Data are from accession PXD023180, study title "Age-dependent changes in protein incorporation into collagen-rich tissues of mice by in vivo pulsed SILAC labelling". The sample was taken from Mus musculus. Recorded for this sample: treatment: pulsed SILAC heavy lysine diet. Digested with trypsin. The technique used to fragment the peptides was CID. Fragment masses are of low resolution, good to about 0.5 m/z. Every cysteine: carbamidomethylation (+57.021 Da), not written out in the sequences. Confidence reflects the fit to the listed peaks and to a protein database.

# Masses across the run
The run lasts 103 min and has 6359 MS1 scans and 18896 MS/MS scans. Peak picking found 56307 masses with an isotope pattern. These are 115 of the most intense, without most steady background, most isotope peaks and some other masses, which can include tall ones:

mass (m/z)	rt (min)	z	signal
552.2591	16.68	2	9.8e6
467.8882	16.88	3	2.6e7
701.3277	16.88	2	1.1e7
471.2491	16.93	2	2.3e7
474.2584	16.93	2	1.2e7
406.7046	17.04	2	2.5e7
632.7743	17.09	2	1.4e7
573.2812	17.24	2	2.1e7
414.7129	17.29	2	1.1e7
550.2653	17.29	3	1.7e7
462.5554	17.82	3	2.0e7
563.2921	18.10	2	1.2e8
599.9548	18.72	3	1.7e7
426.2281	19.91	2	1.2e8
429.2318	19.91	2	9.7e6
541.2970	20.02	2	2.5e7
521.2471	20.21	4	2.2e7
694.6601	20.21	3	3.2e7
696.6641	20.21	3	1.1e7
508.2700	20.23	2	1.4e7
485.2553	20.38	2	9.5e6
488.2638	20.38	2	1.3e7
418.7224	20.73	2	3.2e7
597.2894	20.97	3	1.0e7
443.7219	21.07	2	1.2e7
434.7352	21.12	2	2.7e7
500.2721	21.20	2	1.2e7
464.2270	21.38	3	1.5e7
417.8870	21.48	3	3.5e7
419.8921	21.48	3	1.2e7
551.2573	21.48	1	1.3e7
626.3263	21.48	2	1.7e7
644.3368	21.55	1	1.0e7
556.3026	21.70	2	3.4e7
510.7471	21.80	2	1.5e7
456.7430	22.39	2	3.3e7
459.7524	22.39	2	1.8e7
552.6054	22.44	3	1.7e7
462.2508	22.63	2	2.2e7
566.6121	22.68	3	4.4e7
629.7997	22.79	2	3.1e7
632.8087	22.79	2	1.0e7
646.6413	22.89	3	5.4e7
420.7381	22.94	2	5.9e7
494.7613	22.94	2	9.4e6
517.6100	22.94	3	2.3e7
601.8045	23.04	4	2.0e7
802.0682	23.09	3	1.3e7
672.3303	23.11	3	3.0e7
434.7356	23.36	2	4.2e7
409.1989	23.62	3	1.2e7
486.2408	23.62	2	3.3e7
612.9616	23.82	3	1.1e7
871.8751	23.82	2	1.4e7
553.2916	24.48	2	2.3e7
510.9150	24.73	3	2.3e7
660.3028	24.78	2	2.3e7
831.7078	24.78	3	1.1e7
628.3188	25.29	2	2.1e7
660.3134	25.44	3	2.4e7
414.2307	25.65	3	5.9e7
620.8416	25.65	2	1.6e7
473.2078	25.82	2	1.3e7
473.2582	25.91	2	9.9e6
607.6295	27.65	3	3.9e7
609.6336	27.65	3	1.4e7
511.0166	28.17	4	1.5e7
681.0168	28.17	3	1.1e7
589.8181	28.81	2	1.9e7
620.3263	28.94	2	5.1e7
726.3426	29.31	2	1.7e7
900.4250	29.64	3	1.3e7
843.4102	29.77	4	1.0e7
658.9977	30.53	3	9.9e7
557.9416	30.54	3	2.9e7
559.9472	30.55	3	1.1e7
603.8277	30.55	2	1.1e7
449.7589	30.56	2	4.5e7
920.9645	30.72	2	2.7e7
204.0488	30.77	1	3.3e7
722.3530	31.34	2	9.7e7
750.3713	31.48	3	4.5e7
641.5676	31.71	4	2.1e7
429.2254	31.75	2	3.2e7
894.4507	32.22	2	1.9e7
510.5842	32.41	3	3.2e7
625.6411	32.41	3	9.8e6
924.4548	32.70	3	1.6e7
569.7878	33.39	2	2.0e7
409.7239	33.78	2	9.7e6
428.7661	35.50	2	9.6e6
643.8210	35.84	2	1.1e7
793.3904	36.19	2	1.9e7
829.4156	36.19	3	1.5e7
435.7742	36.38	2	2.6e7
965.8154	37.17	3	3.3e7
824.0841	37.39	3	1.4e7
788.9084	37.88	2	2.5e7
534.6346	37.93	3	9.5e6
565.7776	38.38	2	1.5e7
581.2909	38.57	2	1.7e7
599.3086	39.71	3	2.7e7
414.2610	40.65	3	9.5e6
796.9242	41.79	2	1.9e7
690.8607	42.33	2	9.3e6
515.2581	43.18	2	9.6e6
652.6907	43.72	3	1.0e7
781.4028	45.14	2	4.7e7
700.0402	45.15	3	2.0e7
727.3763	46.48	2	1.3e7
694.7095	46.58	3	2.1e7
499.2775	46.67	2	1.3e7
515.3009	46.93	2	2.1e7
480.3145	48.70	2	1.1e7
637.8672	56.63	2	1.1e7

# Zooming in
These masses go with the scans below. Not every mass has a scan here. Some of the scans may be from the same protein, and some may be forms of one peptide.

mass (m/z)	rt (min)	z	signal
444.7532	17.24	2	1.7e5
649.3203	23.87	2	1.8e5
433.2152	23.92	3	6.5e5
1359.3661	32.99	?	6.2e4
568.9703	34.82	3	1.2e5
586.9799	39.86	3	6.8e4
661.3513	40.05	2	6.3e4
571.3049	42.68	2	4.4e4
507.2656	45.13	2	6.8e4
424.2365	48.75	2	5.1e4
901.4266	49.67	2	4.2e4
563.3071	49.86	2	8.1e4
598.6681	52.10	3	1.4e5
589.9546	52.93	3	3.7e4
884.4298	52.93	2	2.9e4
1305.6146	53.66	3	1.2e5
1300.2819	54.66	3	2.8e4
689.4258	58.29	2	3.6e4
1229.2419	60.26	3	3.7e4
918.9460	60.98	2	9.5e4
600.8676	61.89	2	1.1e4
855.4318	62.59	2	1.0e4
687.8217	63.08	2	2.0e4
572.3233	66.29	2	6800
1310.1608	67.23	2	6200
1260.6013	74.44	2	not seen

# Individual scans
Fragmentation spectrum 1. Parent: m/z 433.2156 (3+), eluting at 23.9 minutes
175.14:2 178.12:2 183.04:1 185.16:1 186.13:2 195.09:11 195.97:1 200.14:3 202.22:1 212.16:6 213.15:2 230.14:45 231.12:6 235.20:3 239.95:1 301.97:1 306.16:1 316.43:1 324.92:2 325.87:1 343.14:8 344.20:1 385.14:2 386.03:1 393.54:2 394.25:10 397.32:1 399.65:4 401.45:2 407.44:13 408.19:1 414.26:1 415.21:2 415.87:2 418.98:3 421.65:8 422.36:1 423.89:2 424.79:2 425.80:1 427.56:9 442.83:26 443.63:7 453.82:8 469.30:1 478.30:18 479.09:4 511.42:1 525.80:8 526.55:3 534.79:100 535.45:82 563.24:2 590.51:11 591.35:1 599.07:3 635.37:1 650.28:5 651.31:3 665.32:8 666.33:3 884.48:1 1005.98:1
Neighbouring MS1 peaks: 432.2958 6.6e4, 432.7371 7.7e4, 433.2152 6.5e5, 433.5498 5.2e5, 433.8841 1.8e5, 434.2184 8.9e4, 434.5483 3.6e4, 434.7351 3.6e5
Assignments: {"563.24": "y4", "650.28": "y5 +S", "394.25": "y6++ +H", "442.83": "y7++ +P", "478.30": "y8++ +A", "534.79": "y9++ +L", "599.07": "y10++ +Q", "399.65": "y10+++", "230.14": "b2 +TQ", "343.14": "b3 +L", "324.92": "b6++ +APH", "525.80": "y9-H2O++", "212.16": "b2-H2O", "423.89": "b8-H2O++", "427.56": "precursor-H2O+++"}
Sequence: TQLAPHSEQMR
Confidence in the match: 0.99
Protein: Apolipoprotein A-I (Apoa1, Q00623)

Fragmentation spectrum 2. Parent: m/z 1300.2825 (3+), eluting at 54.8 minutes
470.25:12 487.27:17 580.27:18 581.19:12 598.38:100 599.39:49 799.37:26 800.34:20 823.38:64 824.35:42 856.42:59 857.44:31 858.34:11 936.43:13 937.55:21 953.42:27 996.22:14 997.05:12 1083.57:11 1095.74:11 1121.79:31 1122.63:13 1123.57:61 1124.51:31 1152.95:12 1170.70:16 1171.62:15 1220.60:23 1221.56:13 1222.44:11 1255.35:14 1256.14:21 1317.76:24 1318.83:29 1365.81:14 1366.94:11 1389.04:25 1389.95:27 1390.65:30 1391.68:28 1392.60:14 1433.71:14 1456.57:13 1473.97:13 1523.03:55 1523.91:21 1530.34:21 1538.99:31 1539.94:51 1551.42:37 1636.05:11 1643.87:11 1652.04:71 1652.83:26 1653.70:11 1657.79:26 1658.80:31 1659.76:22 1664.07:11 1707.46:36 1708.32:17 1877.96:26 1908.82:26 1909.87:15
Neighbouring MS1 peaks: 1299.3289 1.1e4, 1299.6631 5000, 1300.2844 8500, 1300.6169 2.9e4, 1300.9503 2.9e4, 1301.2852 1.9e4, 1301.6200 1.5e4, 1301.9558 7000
Assignments: {"598.38": "y5", "823.38": "y7 +PQ", "1083.57": "y9 +FL", "1170.70": "y10 +S", "1317.76": "y11 +F", "1652.83": "y14 +GYD", "996.22": "y18++", "1121.79": "y21++ +PPG", "1255.35": "y24++ +PP(ox)G", "1389.04": "y27++ +PP(ox)G", "1473.97": "y29++ +P(ox)G", "487.27": "b5", "799.37": "b9", "856.42": "b10 +G", "953.42": "b11 +P", "1123.57": "b13 +P(ox)G", "1220.60": "b14 +P", "1390.65": "b16 +P(ox)G", "1657.79": "b19 +PP(ox)G", "1908.82": "b22 +PPG", "1095.74": "b25++ +PPS", "1152.95": "b27++ +GG", "1538.99": "b33++", "580.27": "y5-H2O", "470.25": "b5-NH3", "936.43": "y8 or b11-NH3", "599.39": "y5 M+1", "824.35": "y7 M+1", "857.44": "b10 M+1", "1124.51": "b13 M+1", "1171.62": "y10 M+1", "1221.56": "b14 M+1", "1391.68": "b16 M+1", "1653.70": "y14 M+1", "1658.80": "b19 M+1", "1909.87": "b22 M+1"}
Sequence: GRTGDSGPAGPP(ox)GPP(ox)GPP(ox)GPPGPPSGGYDFSFLPQPPQEK
Confidence in the match: 0.30
Alternatives: GRTGDSGPAGPP(ox)GPP(ox)GPPGPP(ox)GPPSGGYDFSFLPQPPQEK (prob. 0.05); none of these (prob. 0.65)
These differ only in where the modification sits.
Protein: Collagen alpha-1(I) chain (Col1a1, P11087), if the peptide is right

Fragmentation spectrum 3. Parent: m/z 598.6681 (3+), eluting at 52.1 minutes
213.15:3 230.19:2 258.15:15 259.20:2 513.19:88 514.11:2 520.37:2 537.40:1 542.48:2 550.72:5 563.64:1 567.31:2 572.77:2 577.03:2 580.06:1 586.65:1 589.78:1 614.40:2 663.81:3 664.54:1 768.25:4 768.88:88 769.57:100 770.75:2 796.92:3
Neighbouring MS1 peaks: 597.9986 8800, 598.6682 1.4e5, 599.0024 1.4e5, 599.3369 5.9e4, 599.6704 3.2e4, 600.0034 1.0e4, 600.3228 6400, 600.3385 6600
Assignments: {"614.40": "y10++", "663.81": "y11++ +V", "768.88": "y13++ +PI", "513.19": "y13+++", "550.72": "y14+++ +I", "258.15": "b3 +SGI"}
Sequence: SGIPIVTSPYQIHFTK(+6)
Confidence in the match: 0.90
Protein: Complement C3 (C3, P01027)

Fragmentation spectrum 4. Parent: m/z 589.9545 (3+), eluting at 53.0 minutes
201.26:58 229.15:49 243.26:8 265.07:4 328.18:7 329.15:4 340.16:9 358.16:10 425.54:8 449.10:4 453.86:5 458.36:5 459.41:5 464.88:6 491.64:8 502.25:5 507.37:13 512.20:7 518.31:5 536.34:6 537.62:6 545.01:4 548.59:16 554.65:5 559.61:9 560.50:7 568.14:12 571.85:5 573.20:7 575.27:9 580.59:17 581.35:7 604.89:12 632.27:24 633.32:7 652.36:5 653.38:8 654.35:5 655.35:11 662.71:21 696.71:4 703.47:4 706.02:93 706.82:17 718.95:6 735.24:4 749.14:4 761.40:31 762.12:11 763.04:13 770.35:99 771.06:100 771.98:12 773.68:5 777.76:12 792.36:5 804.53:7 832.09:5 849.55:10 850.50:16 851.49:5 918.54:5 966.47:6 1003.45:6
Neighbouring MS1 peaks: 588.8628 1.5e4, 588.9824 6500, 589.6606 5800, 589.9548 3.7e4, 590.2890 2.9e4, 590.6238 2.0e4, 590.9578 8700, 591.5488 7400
Assignments: {"491.64": "y9++", "548.59": "y10++ +I", "604.89": "y11++ +I", "662.71": "y12++ +D", "706.02": "y13++ +S", "770.35": "y14++ +E", "229.15": "b2 +DL", "358.16": "b3 +E", "792.36": "y7-H2O", "653.38": "y12-H2O++", "761.40": "y14-H2O++", "340.16": "b3-H2O", "655.35": "b6-H2O", "201.26": "a2"}
Sequence: DLESDIIGDTSGHFQK(+6)
Confidence in the match: 0.85
Alternatives: none of these (prob. 0.15)
Protein: Annexin A6 (Anxa6, P14824)

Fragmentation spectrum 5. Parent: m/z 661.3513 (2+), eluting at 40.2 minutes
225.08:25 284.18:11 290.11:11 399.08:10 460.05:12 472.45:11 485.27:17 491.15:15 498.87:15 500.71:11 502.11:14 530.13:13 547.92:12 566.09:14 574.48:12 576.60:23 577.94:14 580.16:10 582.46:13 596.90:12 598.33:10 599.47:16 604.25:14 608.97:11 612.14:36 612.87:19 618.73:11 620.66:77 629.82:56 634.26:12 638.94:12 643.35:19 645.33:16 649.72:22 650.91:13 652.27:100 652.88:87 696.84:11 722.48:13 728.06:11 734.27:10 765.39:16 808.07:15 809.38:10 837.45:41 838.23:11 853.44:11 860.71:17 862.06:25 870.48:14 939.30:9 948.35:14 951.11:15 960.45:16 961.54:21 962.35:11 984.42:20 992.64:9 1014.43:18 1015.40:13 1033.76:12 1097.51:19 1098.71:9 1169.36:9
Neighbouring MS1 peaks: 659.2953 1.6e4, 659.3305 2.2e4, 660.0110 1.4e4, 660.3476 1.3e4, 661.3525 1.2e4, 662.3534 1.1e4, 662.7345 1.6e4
Assignments: {"837.45": "y7", "984.42": "y8 +M(ox)", "1097.51": "y9 +L", "225.08": "b2 +HS", "485.27": "b4 +LM(ox)", "1169.36": "b10", "652.27": "precursor-H2O++"}
Sequence: HSLM(ox)PMLETLK(+6)
Confidence in the match: 0.98
Protein: Apolipoprotein A-I (Apoa1, Q00623)

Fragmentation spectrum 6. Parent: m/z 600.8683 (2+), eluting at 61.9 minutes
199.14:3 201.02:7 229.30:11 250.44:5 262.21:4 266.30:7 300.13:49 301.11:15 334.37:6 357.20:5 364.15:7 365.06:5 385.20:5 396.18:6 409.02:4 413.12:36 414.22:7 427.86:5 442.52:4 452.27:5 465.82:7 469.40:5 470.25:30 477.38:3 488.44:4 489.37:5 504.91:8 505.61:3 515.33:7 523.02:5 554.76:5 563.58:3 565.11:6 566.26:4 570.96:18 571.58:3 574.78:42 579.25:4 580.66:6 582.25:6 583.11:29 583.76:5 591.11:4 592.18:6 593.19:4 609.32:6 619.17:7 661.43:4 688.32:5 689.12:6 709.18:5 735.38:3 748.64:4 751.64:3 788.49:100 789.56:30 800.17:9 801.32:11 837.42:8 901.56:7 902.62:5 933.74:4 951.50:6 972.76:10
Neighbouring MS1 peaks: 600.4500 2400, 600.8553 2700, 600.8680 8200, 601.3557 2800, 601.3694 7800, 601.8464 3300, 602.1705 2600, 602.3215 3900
Assignments: {"364.15": "y3 +NPK(+6)", "477.38": "y4 +L", "788.49": "y7 +PTL", "901.56": "y8 +L", "972.76": "y9 +A", "229.30": "b2 +DL", "300.13": "b3 +A", "413.12": "b4 +L", "837.42": "b8", "951.50": "b9 +N", "201.02": "a2", "385.20": "a4", "414.22": "b4 M+1", "789.56": "y7 M+1", "902.62": "y8 M+1"}
Sequence: DLALPTLLNPK(+6)
Confidence in the match: 0.98
Protein: Mannosyl-oligosaccharide glucosidase (Mogs, Q80UM7)

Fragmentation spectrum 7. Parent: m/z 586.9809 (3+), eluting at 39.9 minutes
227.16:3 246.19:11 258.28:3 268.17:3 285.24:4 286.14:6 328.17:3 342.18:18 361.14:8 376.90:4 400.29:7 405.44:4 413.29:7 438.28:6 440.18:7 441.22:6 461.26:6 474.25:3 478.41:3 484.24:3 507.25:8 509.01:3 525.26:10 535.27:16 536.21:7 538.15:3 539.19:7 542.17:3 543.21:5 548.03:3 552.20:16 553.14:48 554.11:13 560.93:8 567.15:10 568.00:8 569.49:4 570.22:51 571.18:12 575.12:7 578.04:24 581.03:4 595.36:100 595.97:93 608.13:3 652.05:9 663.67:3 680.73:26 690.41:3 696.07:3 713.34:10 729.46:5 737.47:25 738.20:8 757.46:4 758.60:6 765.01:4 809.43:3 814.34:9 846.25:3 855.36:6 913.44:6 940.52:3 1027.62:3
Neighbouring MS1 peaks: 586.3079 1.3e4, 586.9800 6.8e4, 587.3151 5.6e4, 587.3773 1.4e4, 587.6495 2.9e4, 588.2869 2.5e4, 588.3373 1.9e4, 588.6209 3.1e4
Assignments: {"809.43": "y8", "595.36": "y12++", "652.05": "y13++ +L", "680.73": "y14++ +G", "737.47": "y15++ +N", "286.14": "b3 +DGL", "400.29": "b4 +N", "570.22": "b6 +GL", "342.18": "b7++ +P(ox)", "553.14": "b12++", "525.26": "y5-NH3", "268.17": "b3-H2O", "440.18": "b5-NH3", "552.20": "b6-H2O", "571.18": "b6 M+1"}
Sequence: DGLNGLP(ox)GPIGPP(ox)GPRGR
Confidence in the match: 0.65
Alternatives: none of these (prob. 0.35)
Protein: Collagen alpha-1(I) chain (Col1a1, P11087), if the peptide is right

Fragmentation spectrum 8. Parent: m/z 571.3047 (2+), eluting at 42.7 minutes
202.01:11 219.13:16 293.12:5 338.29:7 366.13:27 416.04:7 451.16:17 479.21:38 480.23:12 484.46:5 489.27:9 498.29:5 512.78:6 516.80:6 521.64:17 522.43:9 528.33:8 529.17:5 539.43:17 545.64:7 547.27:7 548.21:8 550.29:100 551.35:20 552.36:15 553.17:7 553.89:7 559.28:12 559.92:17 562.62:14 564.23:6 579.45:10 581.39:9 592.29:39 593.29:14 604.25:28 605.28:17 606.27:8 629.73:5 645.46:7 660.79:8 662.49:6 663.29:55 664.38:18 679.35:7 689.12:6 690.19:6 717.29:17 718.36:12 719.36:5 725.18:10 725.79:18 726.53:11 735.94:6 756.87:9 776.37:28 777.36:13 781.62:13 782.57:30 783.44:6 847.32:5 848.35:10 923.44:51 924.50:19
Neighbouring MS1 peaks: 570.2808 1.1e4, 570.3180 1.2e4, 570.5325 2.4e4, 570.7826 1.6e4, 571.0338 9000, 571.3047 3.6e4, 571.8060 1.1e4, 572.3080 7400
Assignments: {"338.29": "y3 +QGK(+6)", "550.29": "y5 +PD", "663.29": "y6 +L", "776.37": "y7 +I", "923.44": "y8 +F", "219.13": "b2 +AM(ox)", "366.13": "b3 +F", "479.21": "b4 +I", "592.29": "b5 +L", "645.46": "y6-H2O", "451.16": "a4", "480.23": "b4 M+1", "551.35": "y5 M+1", "593.29": "b5 M+1", "664.38": "y6 M+1", "777.36": "y7 M+1", "924.50": "y8 M+1"}
Sequence: AM(ox)FILPDQGK(+6)
Confidence in the match: 0.99
Protein: Serine (or cysteine) peptidase inhibitor, clade A, member 3N (Serpina3n, G3X8T9) (or a close relative)

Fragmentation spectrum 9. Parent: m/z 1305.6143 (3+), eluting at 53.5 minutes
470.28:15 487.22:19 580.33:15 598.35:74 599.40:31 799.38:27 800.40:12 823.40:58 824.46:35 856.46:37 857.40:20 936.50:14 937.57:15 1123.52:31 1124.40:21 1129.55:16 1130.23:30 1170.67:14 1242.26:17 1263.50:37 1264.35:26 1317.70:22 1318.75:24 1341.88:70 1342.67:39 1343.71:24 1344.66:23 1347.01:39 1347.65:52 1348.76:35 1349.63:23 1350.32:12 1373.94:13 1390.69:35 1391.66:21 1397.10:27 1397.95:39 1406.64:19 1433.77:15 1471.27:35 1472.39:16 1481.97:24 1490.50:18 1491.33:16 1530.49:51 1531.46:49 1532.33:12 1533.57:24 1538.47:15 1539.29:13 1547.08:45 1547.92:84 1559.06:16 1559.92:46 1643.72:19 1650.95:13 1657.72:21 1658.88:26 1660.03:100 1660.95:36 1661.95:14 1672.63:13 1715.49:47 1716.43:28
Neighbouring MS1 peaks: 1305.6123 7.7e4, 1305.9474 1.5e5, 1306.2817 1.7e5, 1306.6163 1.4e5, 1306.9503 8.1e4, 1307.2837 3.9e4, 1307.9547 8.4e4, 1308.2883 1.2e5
Assignments: {"598.35": "y5", "823.40": "y7 +PQ", "936.50": "y8 +L", "1170.67": "y10 +SF", "1317.70": "y11 +F", "1129.55": "y21++", "1263.50": "y24++ +PP(ox)G", "1397.10": "y27++ +PP(ox)G", "1481.97": "y29++ +P(ox)G", "1530.49": "y30++ +P", "1559.06": "y31++ +G", "487.22": "b5", "799.38": "b9", "856.46": "b10 +G", "1123.52": "b13 +PP(ox)G", "1390.69": "b16 +PP(ox)G", "1657.72": "b19 +PP(ox)G", "1242.26": "b28++", "1490.50": "b32++", "1547.08": "b33++ +L", "580.33": "y5-H2O", "470.28": "b5-NH3", "599.40": "y5 M+1", "800.40": "b9 M+1", "824.46": "y7 M+1", "857.40": "b10 M+1", "1124.40": "b13 M+1", "1391.66": "b16 M+1"}
Sequence: GRTGDSGPAGPP(ox)GPP(ox)GPP(ox)GPP(ox)GPPSGGYDFSFLPQPPQEK
Confidence in the match: 0.30
Alternatives: none of these (prob. 0.70)
Protein: Collagen alpha-1(I) chain (Col1a1, P11087), if the peptide is right

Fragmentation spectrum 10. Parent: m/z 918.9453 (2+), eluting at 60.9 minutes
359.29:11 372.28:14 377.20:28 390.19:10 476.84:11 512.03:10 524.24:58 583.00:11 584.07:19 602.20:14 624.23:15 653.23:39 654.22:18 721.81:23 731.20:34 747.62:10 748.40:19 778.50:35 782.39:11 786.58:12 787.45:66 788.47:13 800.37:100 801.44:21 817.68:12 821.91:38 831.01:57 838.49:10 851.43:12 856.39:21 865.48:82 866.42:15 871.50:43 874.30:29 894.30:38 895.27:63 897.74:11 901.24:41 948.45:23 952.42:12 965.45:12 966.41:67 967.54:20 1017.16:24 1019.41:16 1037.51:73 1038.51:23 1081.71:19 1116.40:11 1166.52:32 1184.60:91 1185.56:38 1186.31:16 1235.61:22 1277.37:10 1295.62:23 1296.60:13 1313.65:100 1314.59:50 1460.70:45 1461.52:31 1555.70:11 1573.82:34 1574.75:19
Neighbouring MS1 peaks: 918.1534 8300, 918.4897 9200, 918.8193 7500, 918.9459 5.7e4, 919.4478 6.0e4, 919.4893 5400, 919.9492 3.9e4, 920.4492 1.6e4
Assignments: {"377.20": "y4", "524.24": "y5 +F", "653.23": "y6 +E", "800.37": "y7 +F", "871.50": "y8 +A", "1235.61": "y11 +K(+6)ET", "747.62": "y13++ +EE", "602.20": "b5", "865.48": "b7 +K(+6)E", "966.41": "b8 +T", "1037.51": "b9 +A", "1184.60": "b10 +F", "1313.65": "b11 +E", "1460.70": "b12 +F", "1573.82": "b13 +L", "787.45": "b13++", "831.01": "b14++ +S", "359.29": "y4-H2O", "782.39": "y7-H2O", "948.45": "b8-H2O", "1019.41": "b9-H2O", "1295.62": "b11-H2O", "1555.70": "b13-H2O", "654.22": "y6 M+1", "801.44": "y7 M+1", "866.42": "b7 M+1", "967.54": "b8 M+1", "1038.51": "b9 M+1", "1185.56": "b10 M+1", "1314.59": "b11 M+1", "1461.52": "b12 M+1", "1574.75": "b13 M+1"}
Sequence: ELTEEK(+6)ETAFEFLSSA
Confidence in the match: 0.99
Protein: Malate dehydrogenase, cytoplasmic (Mdh1, P14152)

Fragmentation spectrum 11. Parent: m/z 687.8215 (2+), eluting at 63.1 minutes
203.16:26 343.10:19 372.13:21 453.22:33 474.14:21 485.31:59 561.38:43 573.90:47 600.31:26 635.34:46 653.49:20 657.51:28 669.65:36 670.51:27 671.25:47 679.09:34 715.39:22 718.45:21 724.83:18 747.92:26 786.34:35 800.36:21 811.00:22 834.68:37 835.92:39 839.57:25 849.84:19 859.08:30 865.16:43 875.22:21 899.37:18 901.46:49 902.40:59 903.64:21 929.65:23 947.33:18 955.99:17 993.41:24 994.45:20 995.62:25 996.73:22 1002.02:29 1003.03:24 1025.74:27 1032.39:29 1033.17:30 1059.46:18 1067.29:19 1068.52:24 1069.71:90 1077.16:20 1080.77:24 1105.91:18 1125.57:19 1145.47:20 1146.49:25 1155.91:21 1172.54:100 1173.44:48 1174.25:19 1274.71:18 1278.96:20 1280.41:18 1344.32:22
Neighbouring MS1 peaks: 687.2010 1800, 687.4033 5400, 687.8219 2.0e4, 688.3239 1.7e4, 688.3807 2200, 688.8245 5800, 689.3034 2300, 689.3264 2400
Assignments: {"203.16": "y2 +PS", "453.22": "y4 +HL", "600.31": "y5 +F", "786.34": "y7 +VS", "901.46": "y8 +D", "1032.39": "y9 +M", "1146.49": "y10 +N", "573.90": "y10++", "343.10": "b3 +DLN", "474.14": "b4 +M", "1059.46": "b9", "1172.54": "b10 +L", "635.34": "b11++ +P", "671.25": "b6-NH3", "679.09": "precursor-H2O++", "1173.44": "b10 M+1"}
Sequence: DLNMDVSFHLPS
Confidence in the match: 0.99
Protein: Complement C3 (C3, P01027)

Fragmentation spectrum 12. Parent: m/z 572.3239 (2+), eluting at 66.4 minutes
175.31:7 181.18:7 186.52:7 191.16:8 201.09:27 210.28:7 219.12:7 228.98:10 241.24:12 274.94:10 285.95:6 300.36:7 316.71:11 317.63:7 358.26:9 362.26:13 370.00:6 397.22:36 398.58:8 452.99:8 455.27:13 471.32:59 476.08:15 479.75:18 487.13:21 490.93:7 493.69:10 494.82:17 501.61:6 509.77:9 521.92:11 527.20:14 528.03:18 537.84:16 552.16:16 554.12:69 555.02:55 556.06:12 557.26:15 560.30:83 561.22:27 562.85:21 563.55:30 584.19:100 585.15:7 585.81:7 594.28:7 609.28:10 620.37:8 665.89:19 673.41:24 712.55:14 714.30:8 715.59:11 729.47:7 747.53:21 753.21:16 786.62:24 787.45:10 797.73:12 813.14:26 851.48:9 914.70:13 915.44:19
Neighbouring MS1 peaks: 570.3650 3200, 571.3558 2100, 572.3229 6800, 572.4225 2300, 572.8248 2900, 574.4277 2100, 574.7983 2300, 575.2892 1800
Assignments: {"300.36": "y2 +FK(+6)", "397.22": "y3 +P", "560.30": "y4 +Y", "673.41": "y5 +L", "786.62": "y6 +L", "915.44": "y7 +E", "228.98": "b2 +DL", "358.26": "b3 +E", "471.32": "b4 +L", "584.19": "b5 +L", "747.53": "b6 +Y", "729.47": "b6-H2O", "201.09": "a2", "563.55": "precursor-H2O++", "561.22": "y4 M+1", "585.15": "b5 M+1", "787.45": "y6 M+1"}
Sequence: DLELLYPFK(+6)
Confidence in the match: 0.99
Protein: Epoxide hydrolase 1 (Ephx1, Q9D379)

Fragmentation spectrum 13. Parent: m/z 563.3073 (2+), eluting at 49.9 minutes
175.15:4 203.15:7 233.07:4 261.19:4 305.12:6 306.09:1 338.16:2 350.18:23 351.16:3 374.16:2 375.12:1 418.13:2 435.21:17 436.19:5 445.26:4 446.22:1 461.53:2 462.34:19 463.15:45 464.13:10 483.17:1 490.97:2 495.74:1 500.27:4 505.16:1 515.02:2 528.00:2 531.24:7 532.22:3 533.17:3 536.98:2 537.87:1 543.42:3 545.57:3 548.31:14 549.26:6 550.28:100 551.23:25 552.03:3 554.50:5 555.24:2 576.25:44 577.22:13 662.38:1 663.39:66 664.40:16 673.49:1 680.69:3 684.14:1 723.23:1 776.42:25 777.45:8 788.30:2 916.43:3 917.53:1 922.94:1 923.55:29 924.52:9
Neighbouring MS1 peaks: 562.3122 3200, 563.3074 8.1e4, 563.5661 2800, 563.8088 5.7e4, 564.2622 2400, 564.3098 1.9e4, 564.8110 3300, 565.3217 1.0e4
Compared with scan 8, this peptide measures about 15.99 Da lighter. Recurring here: that scan's y3, y5, y6, y7 and y8. Moved by the same mass: that scan's b2 to 203.15, b3 to 350.18, b4 to 463.15, b5 to 576.25.
Assignments: {"338.16": "y3 +QGK(+6)", "550.28": "y5 +PD", "663.39": "y6 +L", "776.42": "y7 +I", "923.55": "y8 +F", "462.34": "y8++", "203.15": "b2 +AM", "350.18": "b3 +F", "463.15": "b4 +I", "576.25": "b5 +L", "916.43": "b8 +PDQ", "533.17": "y5-NH3", "445.26": "b4-H2O", "175.15": "a2", "548.31": "a5", "435.21": "a4 or y4-H2O", "554.50": "precursor-H2O++", "351.16": "b3 M+1", "446.22": "b4-H2O M+1", "464.13": "b4 M+1", "551.23": "y5 M+1", "577.22": "b5 M+1", "664.40": "y6 M+1", "777.45": "y7 M+1", "917.53": "b8 M+1", "924.52": "y8 M+1"}
Sequence: AMFILPDQGK(+6)
Confidence in the match: 0.99
Protein: Serine (or cysteine) peptidase inhibitor, clade A, member 3N (Serpina3n, G3X8T9) (or a close relative)

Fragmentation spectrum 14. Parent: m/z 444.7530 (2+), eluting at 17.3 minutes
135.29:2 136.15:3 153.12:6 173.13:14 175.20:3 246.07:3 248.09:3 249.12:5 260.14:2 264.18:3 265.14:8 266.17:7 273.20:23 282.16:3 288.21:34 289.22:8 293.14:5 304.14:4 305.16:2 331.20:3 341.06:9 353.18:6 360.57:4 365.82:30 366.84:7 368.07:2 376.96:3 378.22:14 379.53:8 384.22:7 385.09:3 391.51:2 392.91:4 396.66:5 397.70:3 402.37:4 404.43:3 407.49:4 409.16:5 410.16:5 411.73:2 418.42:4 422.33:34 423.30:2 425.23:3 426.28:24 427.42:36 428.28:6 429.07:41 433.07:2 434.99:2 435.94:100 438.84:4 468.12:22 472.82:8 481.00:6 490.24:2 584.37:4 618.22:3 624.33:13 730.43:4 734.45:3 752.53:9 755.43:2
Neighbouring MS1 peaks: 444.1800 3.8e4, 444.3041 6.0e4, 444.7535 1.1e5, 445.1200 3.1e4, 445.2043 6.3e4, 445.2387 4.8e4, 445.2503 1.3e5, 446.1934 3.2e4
Assignments: {"153.12": "y1 +K(+6)", "136.15": "y1-NH3", "435.94": "precursor-H2O++"}
Sequence: K(+6)FGNPGEK(+6)
Confidence in the match: 0.45
Alternatives: VCARRAR (prob. 0.05); none of these (prob. 0.50)
Another sequence also explains some of the peaks.
Protein: Probable ATP-dependent RNA helicase DDX5 (Ddx5, Q61656), if the peptide is right

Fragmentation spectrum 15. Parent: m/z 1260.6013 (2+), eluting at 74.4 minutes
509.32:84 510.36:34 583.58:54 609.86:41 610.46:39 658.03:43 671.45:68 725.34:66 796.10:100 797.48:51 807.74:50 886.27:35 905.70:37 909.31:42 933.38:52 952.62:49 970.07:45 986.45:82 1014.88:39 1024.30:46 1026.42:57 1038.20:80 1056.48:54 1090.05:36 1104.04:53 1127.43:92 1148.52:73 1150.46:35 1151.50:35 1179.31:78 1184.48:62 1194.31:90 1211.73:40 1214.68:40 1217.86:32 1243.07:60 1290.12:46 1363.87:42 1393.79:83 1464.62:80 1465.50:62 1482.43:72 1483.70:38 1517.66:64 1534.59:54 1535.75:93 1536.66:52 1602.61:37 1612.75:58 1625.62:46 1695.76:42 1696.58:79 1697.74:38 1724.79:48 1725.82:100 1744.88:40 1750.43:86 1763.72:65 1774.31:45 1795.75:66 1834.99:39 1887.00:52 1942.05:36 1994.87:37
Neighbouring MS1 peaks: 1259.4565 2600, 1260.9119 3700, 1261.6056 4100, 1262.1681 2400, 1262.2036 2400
Assignments: {"509.32": "y5", "610.46": "y6 +T", "725.34": "y7 +D", "796.10": "y8 +A", "909.31": "y9 +I", "1393.79": "y13", "1464.62": "y14 +A", "1535.75": "y15 +A", "886.27": "b8", "1056.48": "b10 +VA", "1127.43": "b11 +A", "1482.43": "b14 +EIL", "1724.79": "b16 +EI", "1795.75": "b17 +A", "1038.20": "y10 or b10-H2O", "510.36": "y5 M+1", "1465.50": "y14 M+1", "1536.66": "y15 M+1"}
Sequence: DQAQEDAQVAAEILEIADTPSGDK(+6)
Confidence in the match: 0.99
Protein: Annexin A6 (Anxa6, P14824)

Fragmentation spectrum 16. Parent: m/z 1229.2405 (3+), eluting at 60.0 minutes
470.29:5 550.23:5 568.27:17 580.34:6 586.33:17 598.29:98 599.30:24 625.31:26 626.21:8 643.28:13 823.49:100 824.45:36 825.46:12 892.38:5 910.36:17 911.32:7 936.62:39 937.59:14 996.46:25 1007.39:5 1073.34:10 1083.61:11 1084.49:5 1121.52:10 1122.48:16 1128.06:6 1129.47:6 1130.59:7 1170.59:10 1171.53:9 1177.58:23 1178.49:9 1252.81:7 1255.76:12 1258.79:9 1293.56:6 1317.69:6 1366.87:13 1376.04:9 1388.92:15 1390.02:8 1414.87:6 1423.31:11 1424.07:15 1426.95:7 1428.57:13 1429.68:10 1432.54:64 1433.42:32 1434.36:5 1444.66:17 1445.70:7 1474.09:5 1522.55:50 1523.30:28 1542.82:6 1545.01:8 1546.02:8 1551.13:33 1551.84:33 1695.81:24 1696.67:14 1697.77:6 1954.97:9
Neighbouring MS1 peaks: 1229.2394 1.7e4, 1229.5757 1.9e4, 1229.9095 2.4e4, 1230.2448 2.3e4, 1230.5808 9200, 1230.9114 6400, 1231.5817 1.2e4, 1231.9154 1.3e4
Assignments: {"598.29": "y5", "823.49": "y7 +PQ", "936.62": "y8 +L", "1083.61": "y9 +F", "1170.59": "y10 +S", "1317.69": "y11 +F", "1073.34": "y20++", "1121.52": "y21++ +P", "1388.92": "y27++", "1474.09": "y29++ +P(ox)G", "1522.55": "y30++ +P", "1551.13": "y31++ +G", "586.33": "b7", "643.28": "b8 +G", "910.36": "b11 +PP(ox)G", "1007.39": "b12 +P", "1177.58": "b14 +P(ox)G", "1444.66": "b17 +PP(ox)G", "1695.81": "b20 +PPG", "1258.79": "b28++", "1376.04": "b30++ +SF", "1432.54": "b31++ +L", "1545.01": "b33++ +PQ", "580.34": "y5-H2O", "1414.87": "y12-H2O", "568.27": "b7-H2O", "625.31": "b8-H2O", "892.38": "b11-H2O", "1366.87": "b30-H2O++", "1423.31": "b31-H2O++", "599.30": "y5 M+1", "626.21": "b8-H2O M+1", "824.45": "y7 M+1", "911.32": "b11 M+1", "937.59": "y8 M+1", "1084.49": "y9 M+1", "1171.53": "y10 M+1", "1178.49": "b14 M+1", "1445.70": "b17 M+1", "1696.67": "b20 M+1"}
Sequence: TGDSGPAGPP(ox)GPP(ox)GPP(ox)GPPGPPSGGYDFSFLPQPPQEK
Confidence in the match: 0.35
Alternatives: none of these (prob. 0.65)
Protein: Collagen alpha-1(I) chain (Col1a1, P11087), if the peptide is right

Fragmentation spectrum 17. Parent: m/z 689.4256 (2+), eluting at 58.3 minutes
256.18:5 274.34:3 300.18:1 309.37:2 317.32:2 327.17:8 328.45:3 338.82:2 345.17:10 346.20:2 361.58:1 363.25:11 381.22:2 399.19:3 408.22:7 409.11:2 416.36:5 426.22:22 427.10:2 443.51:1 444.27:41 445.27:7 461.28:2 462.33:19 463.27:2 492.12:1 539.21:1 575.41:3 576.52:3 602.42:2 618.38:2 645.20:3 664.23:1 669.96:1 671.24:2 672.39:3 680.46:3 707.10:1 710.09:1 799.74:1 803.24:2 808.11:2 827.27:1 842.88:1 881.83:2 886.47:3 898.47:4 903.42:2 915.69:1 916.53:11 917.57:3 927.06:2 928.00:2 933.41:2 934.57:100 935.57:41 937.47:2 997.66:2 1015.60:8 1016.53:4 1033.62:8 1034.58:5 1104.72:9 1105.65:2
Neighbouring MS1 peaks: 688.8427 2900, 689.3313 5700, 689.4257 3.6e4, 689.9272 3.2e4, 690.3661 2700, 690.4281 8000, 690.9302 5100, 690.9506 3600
Assignments: {"363.25": "y3 +PLK(+6)", "462.33": "y4 +V", "575.41": "y5 +I", "934.57": "y8 +PYV", "1033.62": "y9 +V", "1104.72": "y10 +A", "602.42": "y11++ +V", "345.17": "b4", "444.27": "b5 +V", "916.53": "b9", "1015.60": "b10 +V", "256.18": "b3-H2O", "327.17": "b4-H2O", "426.22": "b5-H2O", "898.47": "b9-H2O", "997.66": "b10-H2O", "416.36": "a5", "680.46": "precursor-H2O++", "427.10": "b5-H2O M+1", "463.27": "y4 M+1", "935.57": "y8 M+1", "1016.53": "b10 M+1", "1034.58": "y9 M+1", "1105.65": "y10 M+1"}
Sequence: SSVAVPYVIVPLK(+6)
Confidence in the match: 0.99
Protein: Complement C3 (C3, P01027)

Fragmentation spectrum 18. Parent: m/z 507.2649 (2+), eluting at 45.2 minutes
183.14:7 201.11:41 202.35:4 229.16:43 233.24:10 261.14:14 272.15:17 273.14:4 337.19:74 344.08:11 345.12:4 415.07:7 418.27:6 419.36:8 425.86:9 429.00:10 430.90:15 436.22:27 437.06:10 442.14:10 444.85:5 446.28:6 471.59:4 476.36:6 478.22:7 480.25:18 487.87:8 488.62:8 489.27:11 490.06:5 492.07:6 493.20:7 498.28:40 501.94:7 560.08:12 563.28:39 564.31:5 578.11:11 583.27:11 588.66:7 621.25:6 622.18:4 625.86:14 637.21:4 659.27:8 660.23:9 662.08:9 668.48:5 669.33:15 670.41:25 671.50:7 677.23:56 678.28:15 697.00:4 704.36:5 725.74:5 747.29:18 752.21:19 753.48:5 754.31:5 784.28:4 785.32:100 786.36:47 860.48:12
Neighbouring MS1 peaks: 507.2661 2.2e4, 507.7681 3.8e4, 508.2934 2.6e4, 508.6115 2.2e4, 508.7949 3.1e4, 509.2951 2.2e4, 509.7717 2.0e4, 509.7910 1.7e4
Assignments: {"337.19": "y3 +PSK(+6)", "436.22": "y4 +V", "583.27": "y5 +F", "670.41": "y6 +S", "785.32": "y7 +D", "229.16": "b2 +DI", "344.08": "b3 +D", "578.11": "b5 +SF", "677.23": "b6 +V", "418.27": "y4-H2O", "560.08": "b5-H2O", "659.27": "b6-H2O", "201.11": "a2", "498.28": "precursor-H2O++", "437.06": "y4 M+1", "671.50": "y6 M+1", "678.28": "b6 M+1", "786.36": "y7 M+1"}
Sequence: DIDSFVPSK(+6)
Confidence in the match: 0.98
Protein: Dihydrolipoyllysine-residue acetyltransferase component of pyruvate dehydrogenase complex, mitochondrial (Dlat, Q8BMF4)

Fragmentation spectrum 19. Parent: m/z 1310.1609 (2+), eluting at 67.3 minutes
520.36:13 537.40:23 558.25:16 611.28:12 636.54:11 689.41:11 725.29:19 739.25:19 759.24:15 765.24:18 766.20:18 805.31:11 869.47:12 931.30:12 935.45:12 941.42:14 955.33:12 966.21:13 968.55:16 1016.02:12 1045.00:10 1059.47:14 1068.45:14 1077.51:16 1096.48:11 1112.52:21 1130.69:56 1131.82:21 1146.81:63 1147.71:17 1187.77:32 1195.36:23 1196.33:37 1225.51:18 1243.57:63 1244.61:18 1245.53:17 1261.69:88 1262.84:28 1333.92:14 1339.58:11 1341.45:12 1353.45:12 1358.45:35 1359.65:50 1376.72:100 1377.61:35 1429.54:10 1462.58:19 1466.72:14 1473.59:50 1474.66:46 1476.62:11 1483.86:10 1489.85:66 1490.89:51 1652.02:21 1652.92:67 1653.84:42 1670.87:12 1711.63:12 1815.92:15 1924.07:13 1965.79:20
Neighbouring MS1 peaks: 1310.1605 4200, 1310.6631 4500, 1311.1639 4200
Assignments: {"537.40": "y5", "636.54": "y6 +V", "935.45": "y9 +GLE", "1146.81": "y11 +PN", "1261.69": "y12 +D", "1376.72": "y13 +D", "1489.85": "y14 +I", "1652.92": "y15 +Y", "1815.92": "y16 +Y", "1196.33": "y21++", "1130.69": "b9", "1243.57": "b10 +I", "1473.59": "b12 +DD", "520.36": "y5-NH3", "1112.52": "b9-H2O", "1225.51": "b10-H2O", "1965.79": "b17-H2O", "1131.82": "b9 M+1", "1244.61": "b10 M+1", "1262.84": "y12 M+1", "1377.61": "y13 M+1", "1474.66": "b12 M+1", "1490.89": "y14 M+1", "1653.84": "y15 M+1"}
Sequence: VEPTETFYYIDDPNGLEVSIIAK(+6)
Confidence in the match: 0.99
Protein: Complement C3 (C3, P01027)

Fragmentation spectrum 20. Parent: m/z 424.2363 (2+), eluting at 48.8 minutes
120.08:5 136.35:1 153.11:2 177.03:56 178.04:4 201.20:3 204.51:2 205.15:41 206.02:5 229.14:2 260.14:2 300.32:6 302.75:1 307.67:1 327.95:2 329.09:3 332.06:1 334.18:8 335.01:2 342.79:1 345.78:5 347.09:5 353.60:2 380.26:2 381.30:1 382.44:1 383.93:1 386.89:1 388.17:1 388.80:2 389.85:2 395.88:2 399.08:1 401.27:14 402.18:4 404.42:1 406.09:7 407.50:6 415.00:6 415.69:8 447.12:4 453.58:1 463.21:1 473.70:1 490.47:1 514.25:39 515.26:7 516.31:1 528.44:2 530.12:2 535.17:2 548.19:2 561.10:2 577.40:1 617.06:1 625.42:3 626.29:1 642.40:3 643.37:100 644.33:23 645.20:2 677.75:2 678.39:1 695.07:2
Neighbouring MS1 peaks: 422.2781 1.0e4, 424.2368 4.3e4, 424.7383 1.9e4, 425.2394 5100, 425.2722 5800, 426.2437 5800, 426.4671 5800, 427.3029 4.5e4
Assignments: {"153.11": "y1 +K(+6)", "300.32": "y2 +F", "401.27": "y3 +T", "514.25": "y4 +L", "643.37": "y5 +E", "205.15": "b2 +GF", "334.18": "b3 +E", "447.12": "b4 +L", "625.42": "y5-H2O", "177.03": "a2", "120.08": "immonium F", "402.18": "y3 M+1", "515.26": "y4 M+1", "626.29": "y5-H2O M+1", "644.33": "y5 M+1"}
Sequence: GFELTFK(+6)
Confidence in the match: 0.99
Protein: Dolichyl-diphosphooligosaccharide--protein glycosyltransferase 48 kDa subunit (Ddost, O54734)

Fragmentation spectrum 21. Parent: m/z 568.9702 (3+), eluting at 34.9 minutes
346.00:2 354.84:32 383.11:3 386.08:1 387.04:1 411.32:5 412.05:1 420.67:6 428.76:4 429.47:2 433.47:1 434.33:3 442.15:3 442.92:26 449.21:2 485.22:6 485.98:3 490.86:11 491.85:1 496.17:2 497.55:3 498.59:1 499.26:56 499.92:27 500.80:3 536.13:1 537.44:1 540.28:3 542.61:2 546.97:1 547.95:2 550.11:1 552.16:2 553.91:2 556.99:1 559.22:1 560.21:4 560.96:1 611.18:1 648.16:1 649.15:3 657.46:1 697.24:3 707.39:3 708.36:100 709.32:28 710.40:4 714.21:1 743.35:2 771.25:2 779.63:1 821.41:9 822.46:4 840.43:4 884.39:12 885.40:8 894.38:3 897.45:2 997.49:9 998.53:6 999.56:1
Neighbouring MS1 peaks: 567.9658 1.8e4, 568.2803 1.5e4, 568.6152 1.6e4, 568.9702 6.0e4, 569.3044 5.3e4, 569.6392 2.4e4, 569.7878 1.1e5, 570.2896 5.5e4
Assignments: {"884.39": "y7", "442.92": "y7++", "997.49": "y8 +L", "499.26": "y8++", "708.36": "b6", "354.84": "b6++", "821.41": "b7 +L", "411.32": "b7++", "540.28": "b9-H2O++", "709.32": "b6 M+1", "822.46": "b7 M+1", "885.40": "y7 M+1", "998.53": "y8 M+1"}
Sequence: YMDGLQLFEQK(+6)TLL
Confidence in the match: 0.35
Alternatives: none of these (prob. 0.65)
Protein: Isoform 2 of Intersectin-2 (Itsn2, Q9Z0R6-2), if the peptide is right

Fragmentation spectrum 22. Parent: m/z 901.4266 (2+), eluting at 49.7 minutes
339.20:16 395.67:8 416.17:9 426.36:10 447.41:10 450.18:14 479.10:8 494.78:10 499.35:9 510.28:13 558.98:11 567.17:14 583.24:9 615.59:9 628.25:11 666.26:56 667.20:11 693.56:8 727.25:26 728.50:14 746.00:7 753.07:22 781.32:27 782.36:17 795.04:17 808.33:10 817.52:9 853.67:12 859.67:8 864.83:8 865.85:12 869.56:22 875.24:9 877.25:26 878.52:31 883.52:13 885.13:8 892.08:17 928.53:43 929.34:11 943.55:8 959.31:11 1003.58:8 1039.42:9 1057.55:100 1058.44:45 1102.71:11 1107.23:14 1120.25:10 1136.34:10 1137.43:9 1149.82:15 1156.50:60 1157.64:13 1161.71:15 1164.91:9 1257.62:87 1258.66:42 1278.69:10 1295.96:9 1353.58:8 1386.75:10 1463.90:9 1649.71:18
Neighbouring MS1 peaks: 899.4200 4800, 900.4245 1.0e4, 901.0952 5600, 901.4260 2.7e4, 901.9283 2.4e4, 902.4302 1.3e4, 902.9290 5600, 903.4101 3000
Assignments: {"339.20": "y3 +GEK(+6)", "567.17": "y5 +VE", "666.26": "y6 +V", "781.32": "y7 +D", "928.53": "y8 +F", "1057.55": "y9 +E", "1156.50": "y10 +V", "1257.62": "y11 +T", "1386.75": "y12 +E", "693.56": "y12++", "808.33": "y15++ +GDG", "416.17": "b5", "1136.34": "b11", "1649.71": "b16", "450.18": "y4-H2O", "1039.42": "y9-H2O", "628.25": "b7-H2O", "727.25": "b8-H2O", "667.20": "y6 M+1", "782.36": "y7 M+1", "929.34": "y8 M+1", "1058.44": "y9 M+1", "1137.43": "b11 M+1", "1157.64": "y10 M+1", "1258.66": "y11 M+1"}
Sequence: SVGDGETVEFDVVEGEK(+6)
Confidence in the match: 0.99
Protein: Y-box-binding protein 1 (Ybx1, P62960) (or a close relative)

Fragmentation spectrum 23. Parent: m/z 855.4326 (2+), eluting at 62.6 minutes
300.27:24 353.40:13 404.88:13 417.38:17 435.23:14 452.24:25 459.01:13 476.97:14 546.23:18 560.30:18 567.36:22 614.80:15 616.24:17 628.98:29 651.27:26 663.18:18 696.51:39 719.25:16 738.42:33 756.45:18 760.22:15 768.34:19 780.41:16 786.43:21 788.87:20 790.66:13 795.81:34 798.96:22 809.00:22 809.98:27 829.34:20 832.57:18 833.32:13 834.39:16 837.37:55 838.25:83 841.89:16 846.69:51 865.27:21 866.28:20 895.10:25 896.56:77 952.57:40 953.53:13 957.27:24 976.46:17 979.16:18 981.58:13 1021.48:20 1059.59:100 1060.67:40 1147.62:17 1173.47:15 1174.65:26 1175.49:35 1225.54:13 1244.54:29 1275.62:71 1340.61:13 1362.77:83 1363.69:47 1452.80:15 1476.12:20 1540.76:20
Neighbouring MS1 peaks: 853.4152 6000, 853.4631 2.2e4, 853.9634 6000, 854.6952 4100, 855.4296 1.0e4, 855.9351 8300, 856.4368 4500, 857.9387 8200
Assignments: {"353.40": "y3 +LSK(+6)", "452.24": "y4 +V", "567.36": "y5 +D", "696.51": "y6 +E", "896.56": "y8 +SL", "1059.59": "y9 +Y", "1174.65": "y10 +D", "1275.62": "y11 +T", "1362.77": "y12 +S", "738.42": "y13++ +I", "435.23": "b4", "651.27": "b6 +TD", "1452.80": "b13-H2O", "786.43": "a7", "846.69": "precursor-H2O++", "1060.67": "y9 M+1", "1363.69": "y12 M+1"}
Sequence: FSISTDYSLEDVLSK(+6)
Confidence in the match: 0.99
Protein: Serine (or cysteine) peptidase inhibitor, clade A, member 3N (Serpina3n, G3X8T9)

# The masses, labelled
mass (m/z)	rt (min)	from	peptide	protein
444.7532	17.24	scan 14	K(+6)FGNPGEK(+6) (only a guess)	Ddx5, if the peptide is right
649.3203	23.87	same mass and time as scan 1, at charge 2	TQLAPHSEQMR	Apoa1
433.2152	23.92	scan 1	TQLAPHSEQMR	Apoa1
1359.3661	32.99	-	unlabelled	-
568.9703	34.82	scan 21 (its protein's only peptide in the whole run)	YMDGLQLFEQK(+6)TLL (only a guess)	Itsn2, if the peptide is right (rests on one peptide)
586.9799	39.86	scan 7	DGLNGLP(ox)GPIGPP(ox)GPRGR (uncertain)	Col1a1, if the peptide is right
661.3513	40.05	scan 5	HSLM(ox)PMLETLK(+6)	Apoa1
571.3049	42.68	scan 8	AM(ox)FILPDQGK(+6)	Serpina3n (or a close relative)
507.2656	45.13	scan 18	DIDSFVPSK(+6)	Dlat
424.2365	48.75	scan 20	GFELTFK(+6)	Ddost
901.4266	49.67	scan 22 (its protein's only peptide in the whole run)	SVGDGETVEFDVVEGEK(+6)	Ybx1 (or a close relative) (rests on one peptide)
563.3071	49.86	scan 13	AMFILPDQGK(+6)	Serpina3n (or a close relative)
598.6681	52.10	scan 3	SGIPIVTSPYQIHFTK(+6)	C3
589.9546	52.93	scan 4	DLESDIIGDTSGHFQK(+6)	Anxa6
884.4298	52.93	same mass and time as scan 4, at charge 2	DLESDIIGDTSGHFQK(+6)	Anxa6
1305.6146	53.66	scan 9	GRTGDSGPAGPP(ox)GPP(ox)GPP(ox)GPP(ox)GPPSGGYDFSFLPQPPQEK (only a guess)	Col1a1, if the peptide is right
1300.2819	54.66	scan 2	GRTGDSGPAGPP(ox)GPP(ox)GPP(ox)GPPGPPSGGYDFSFLPQPPQEK (only a guess)	Col1a1, if the peptide is right
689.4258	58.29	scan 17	SSVAVPYVIVPLK(+6)	C3
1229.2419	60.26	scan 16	TGDSGPAGPP(ox)GPP(ox)GPP(ox)GPPGPPSGGYDFSFLPQPPQEK (only a guess)	Col1a1, if the peptide is right
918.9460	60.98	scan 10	ELTEEK(+6)ETAFEFLSSA	Mdh1
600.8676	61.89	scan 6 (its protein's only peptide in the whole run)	DLALPTLLNPK(+6)	Mogs (rests on one peptide)
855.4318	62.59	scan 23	FSISTDYSLEDVLSK(+6)	Serpina3n
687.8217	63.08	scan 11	DLNMDVSFHLPS	C3
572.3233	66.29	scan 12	DLELLYPFK(+6)	Ephx1
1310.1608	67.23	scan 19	VEPTETFYYIDDPNGLEVSIIAK(+6)	C3
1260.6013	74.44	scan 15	DQAQEDAQVAAEILEIADTPSGDK(+6)	Anxa6

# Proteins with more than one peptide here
- Scans 1 and 5: 2 peptides of Apolipoprotein A-I (Apoa1, Q00623). These scans cover residues 184-194 and 237-247 of its 264 residues.
- Scans 3, 11, 17 and 19: 4 peptides of Complement C3 (C3, P01027). These scans cover residues 237-259, 345-360, 892-904 and 1291-1302 of its 1663 residues.
- Scans 4 and 15: 2 peptides of Annexin A6 (Anxa6, P14824). These scans cover residues 141-156 and 517-540 of its 673 residues.
- Scans 8, 13 and 23: 2 peptides of Serine (or cysteine) peptidase inhibitor, clade A, member 3N (Serpina3n, G3X8T9). These scans cover residues 272-281 and 314-328 of its 418 residues. 1 of the peptides could also come from a close relative.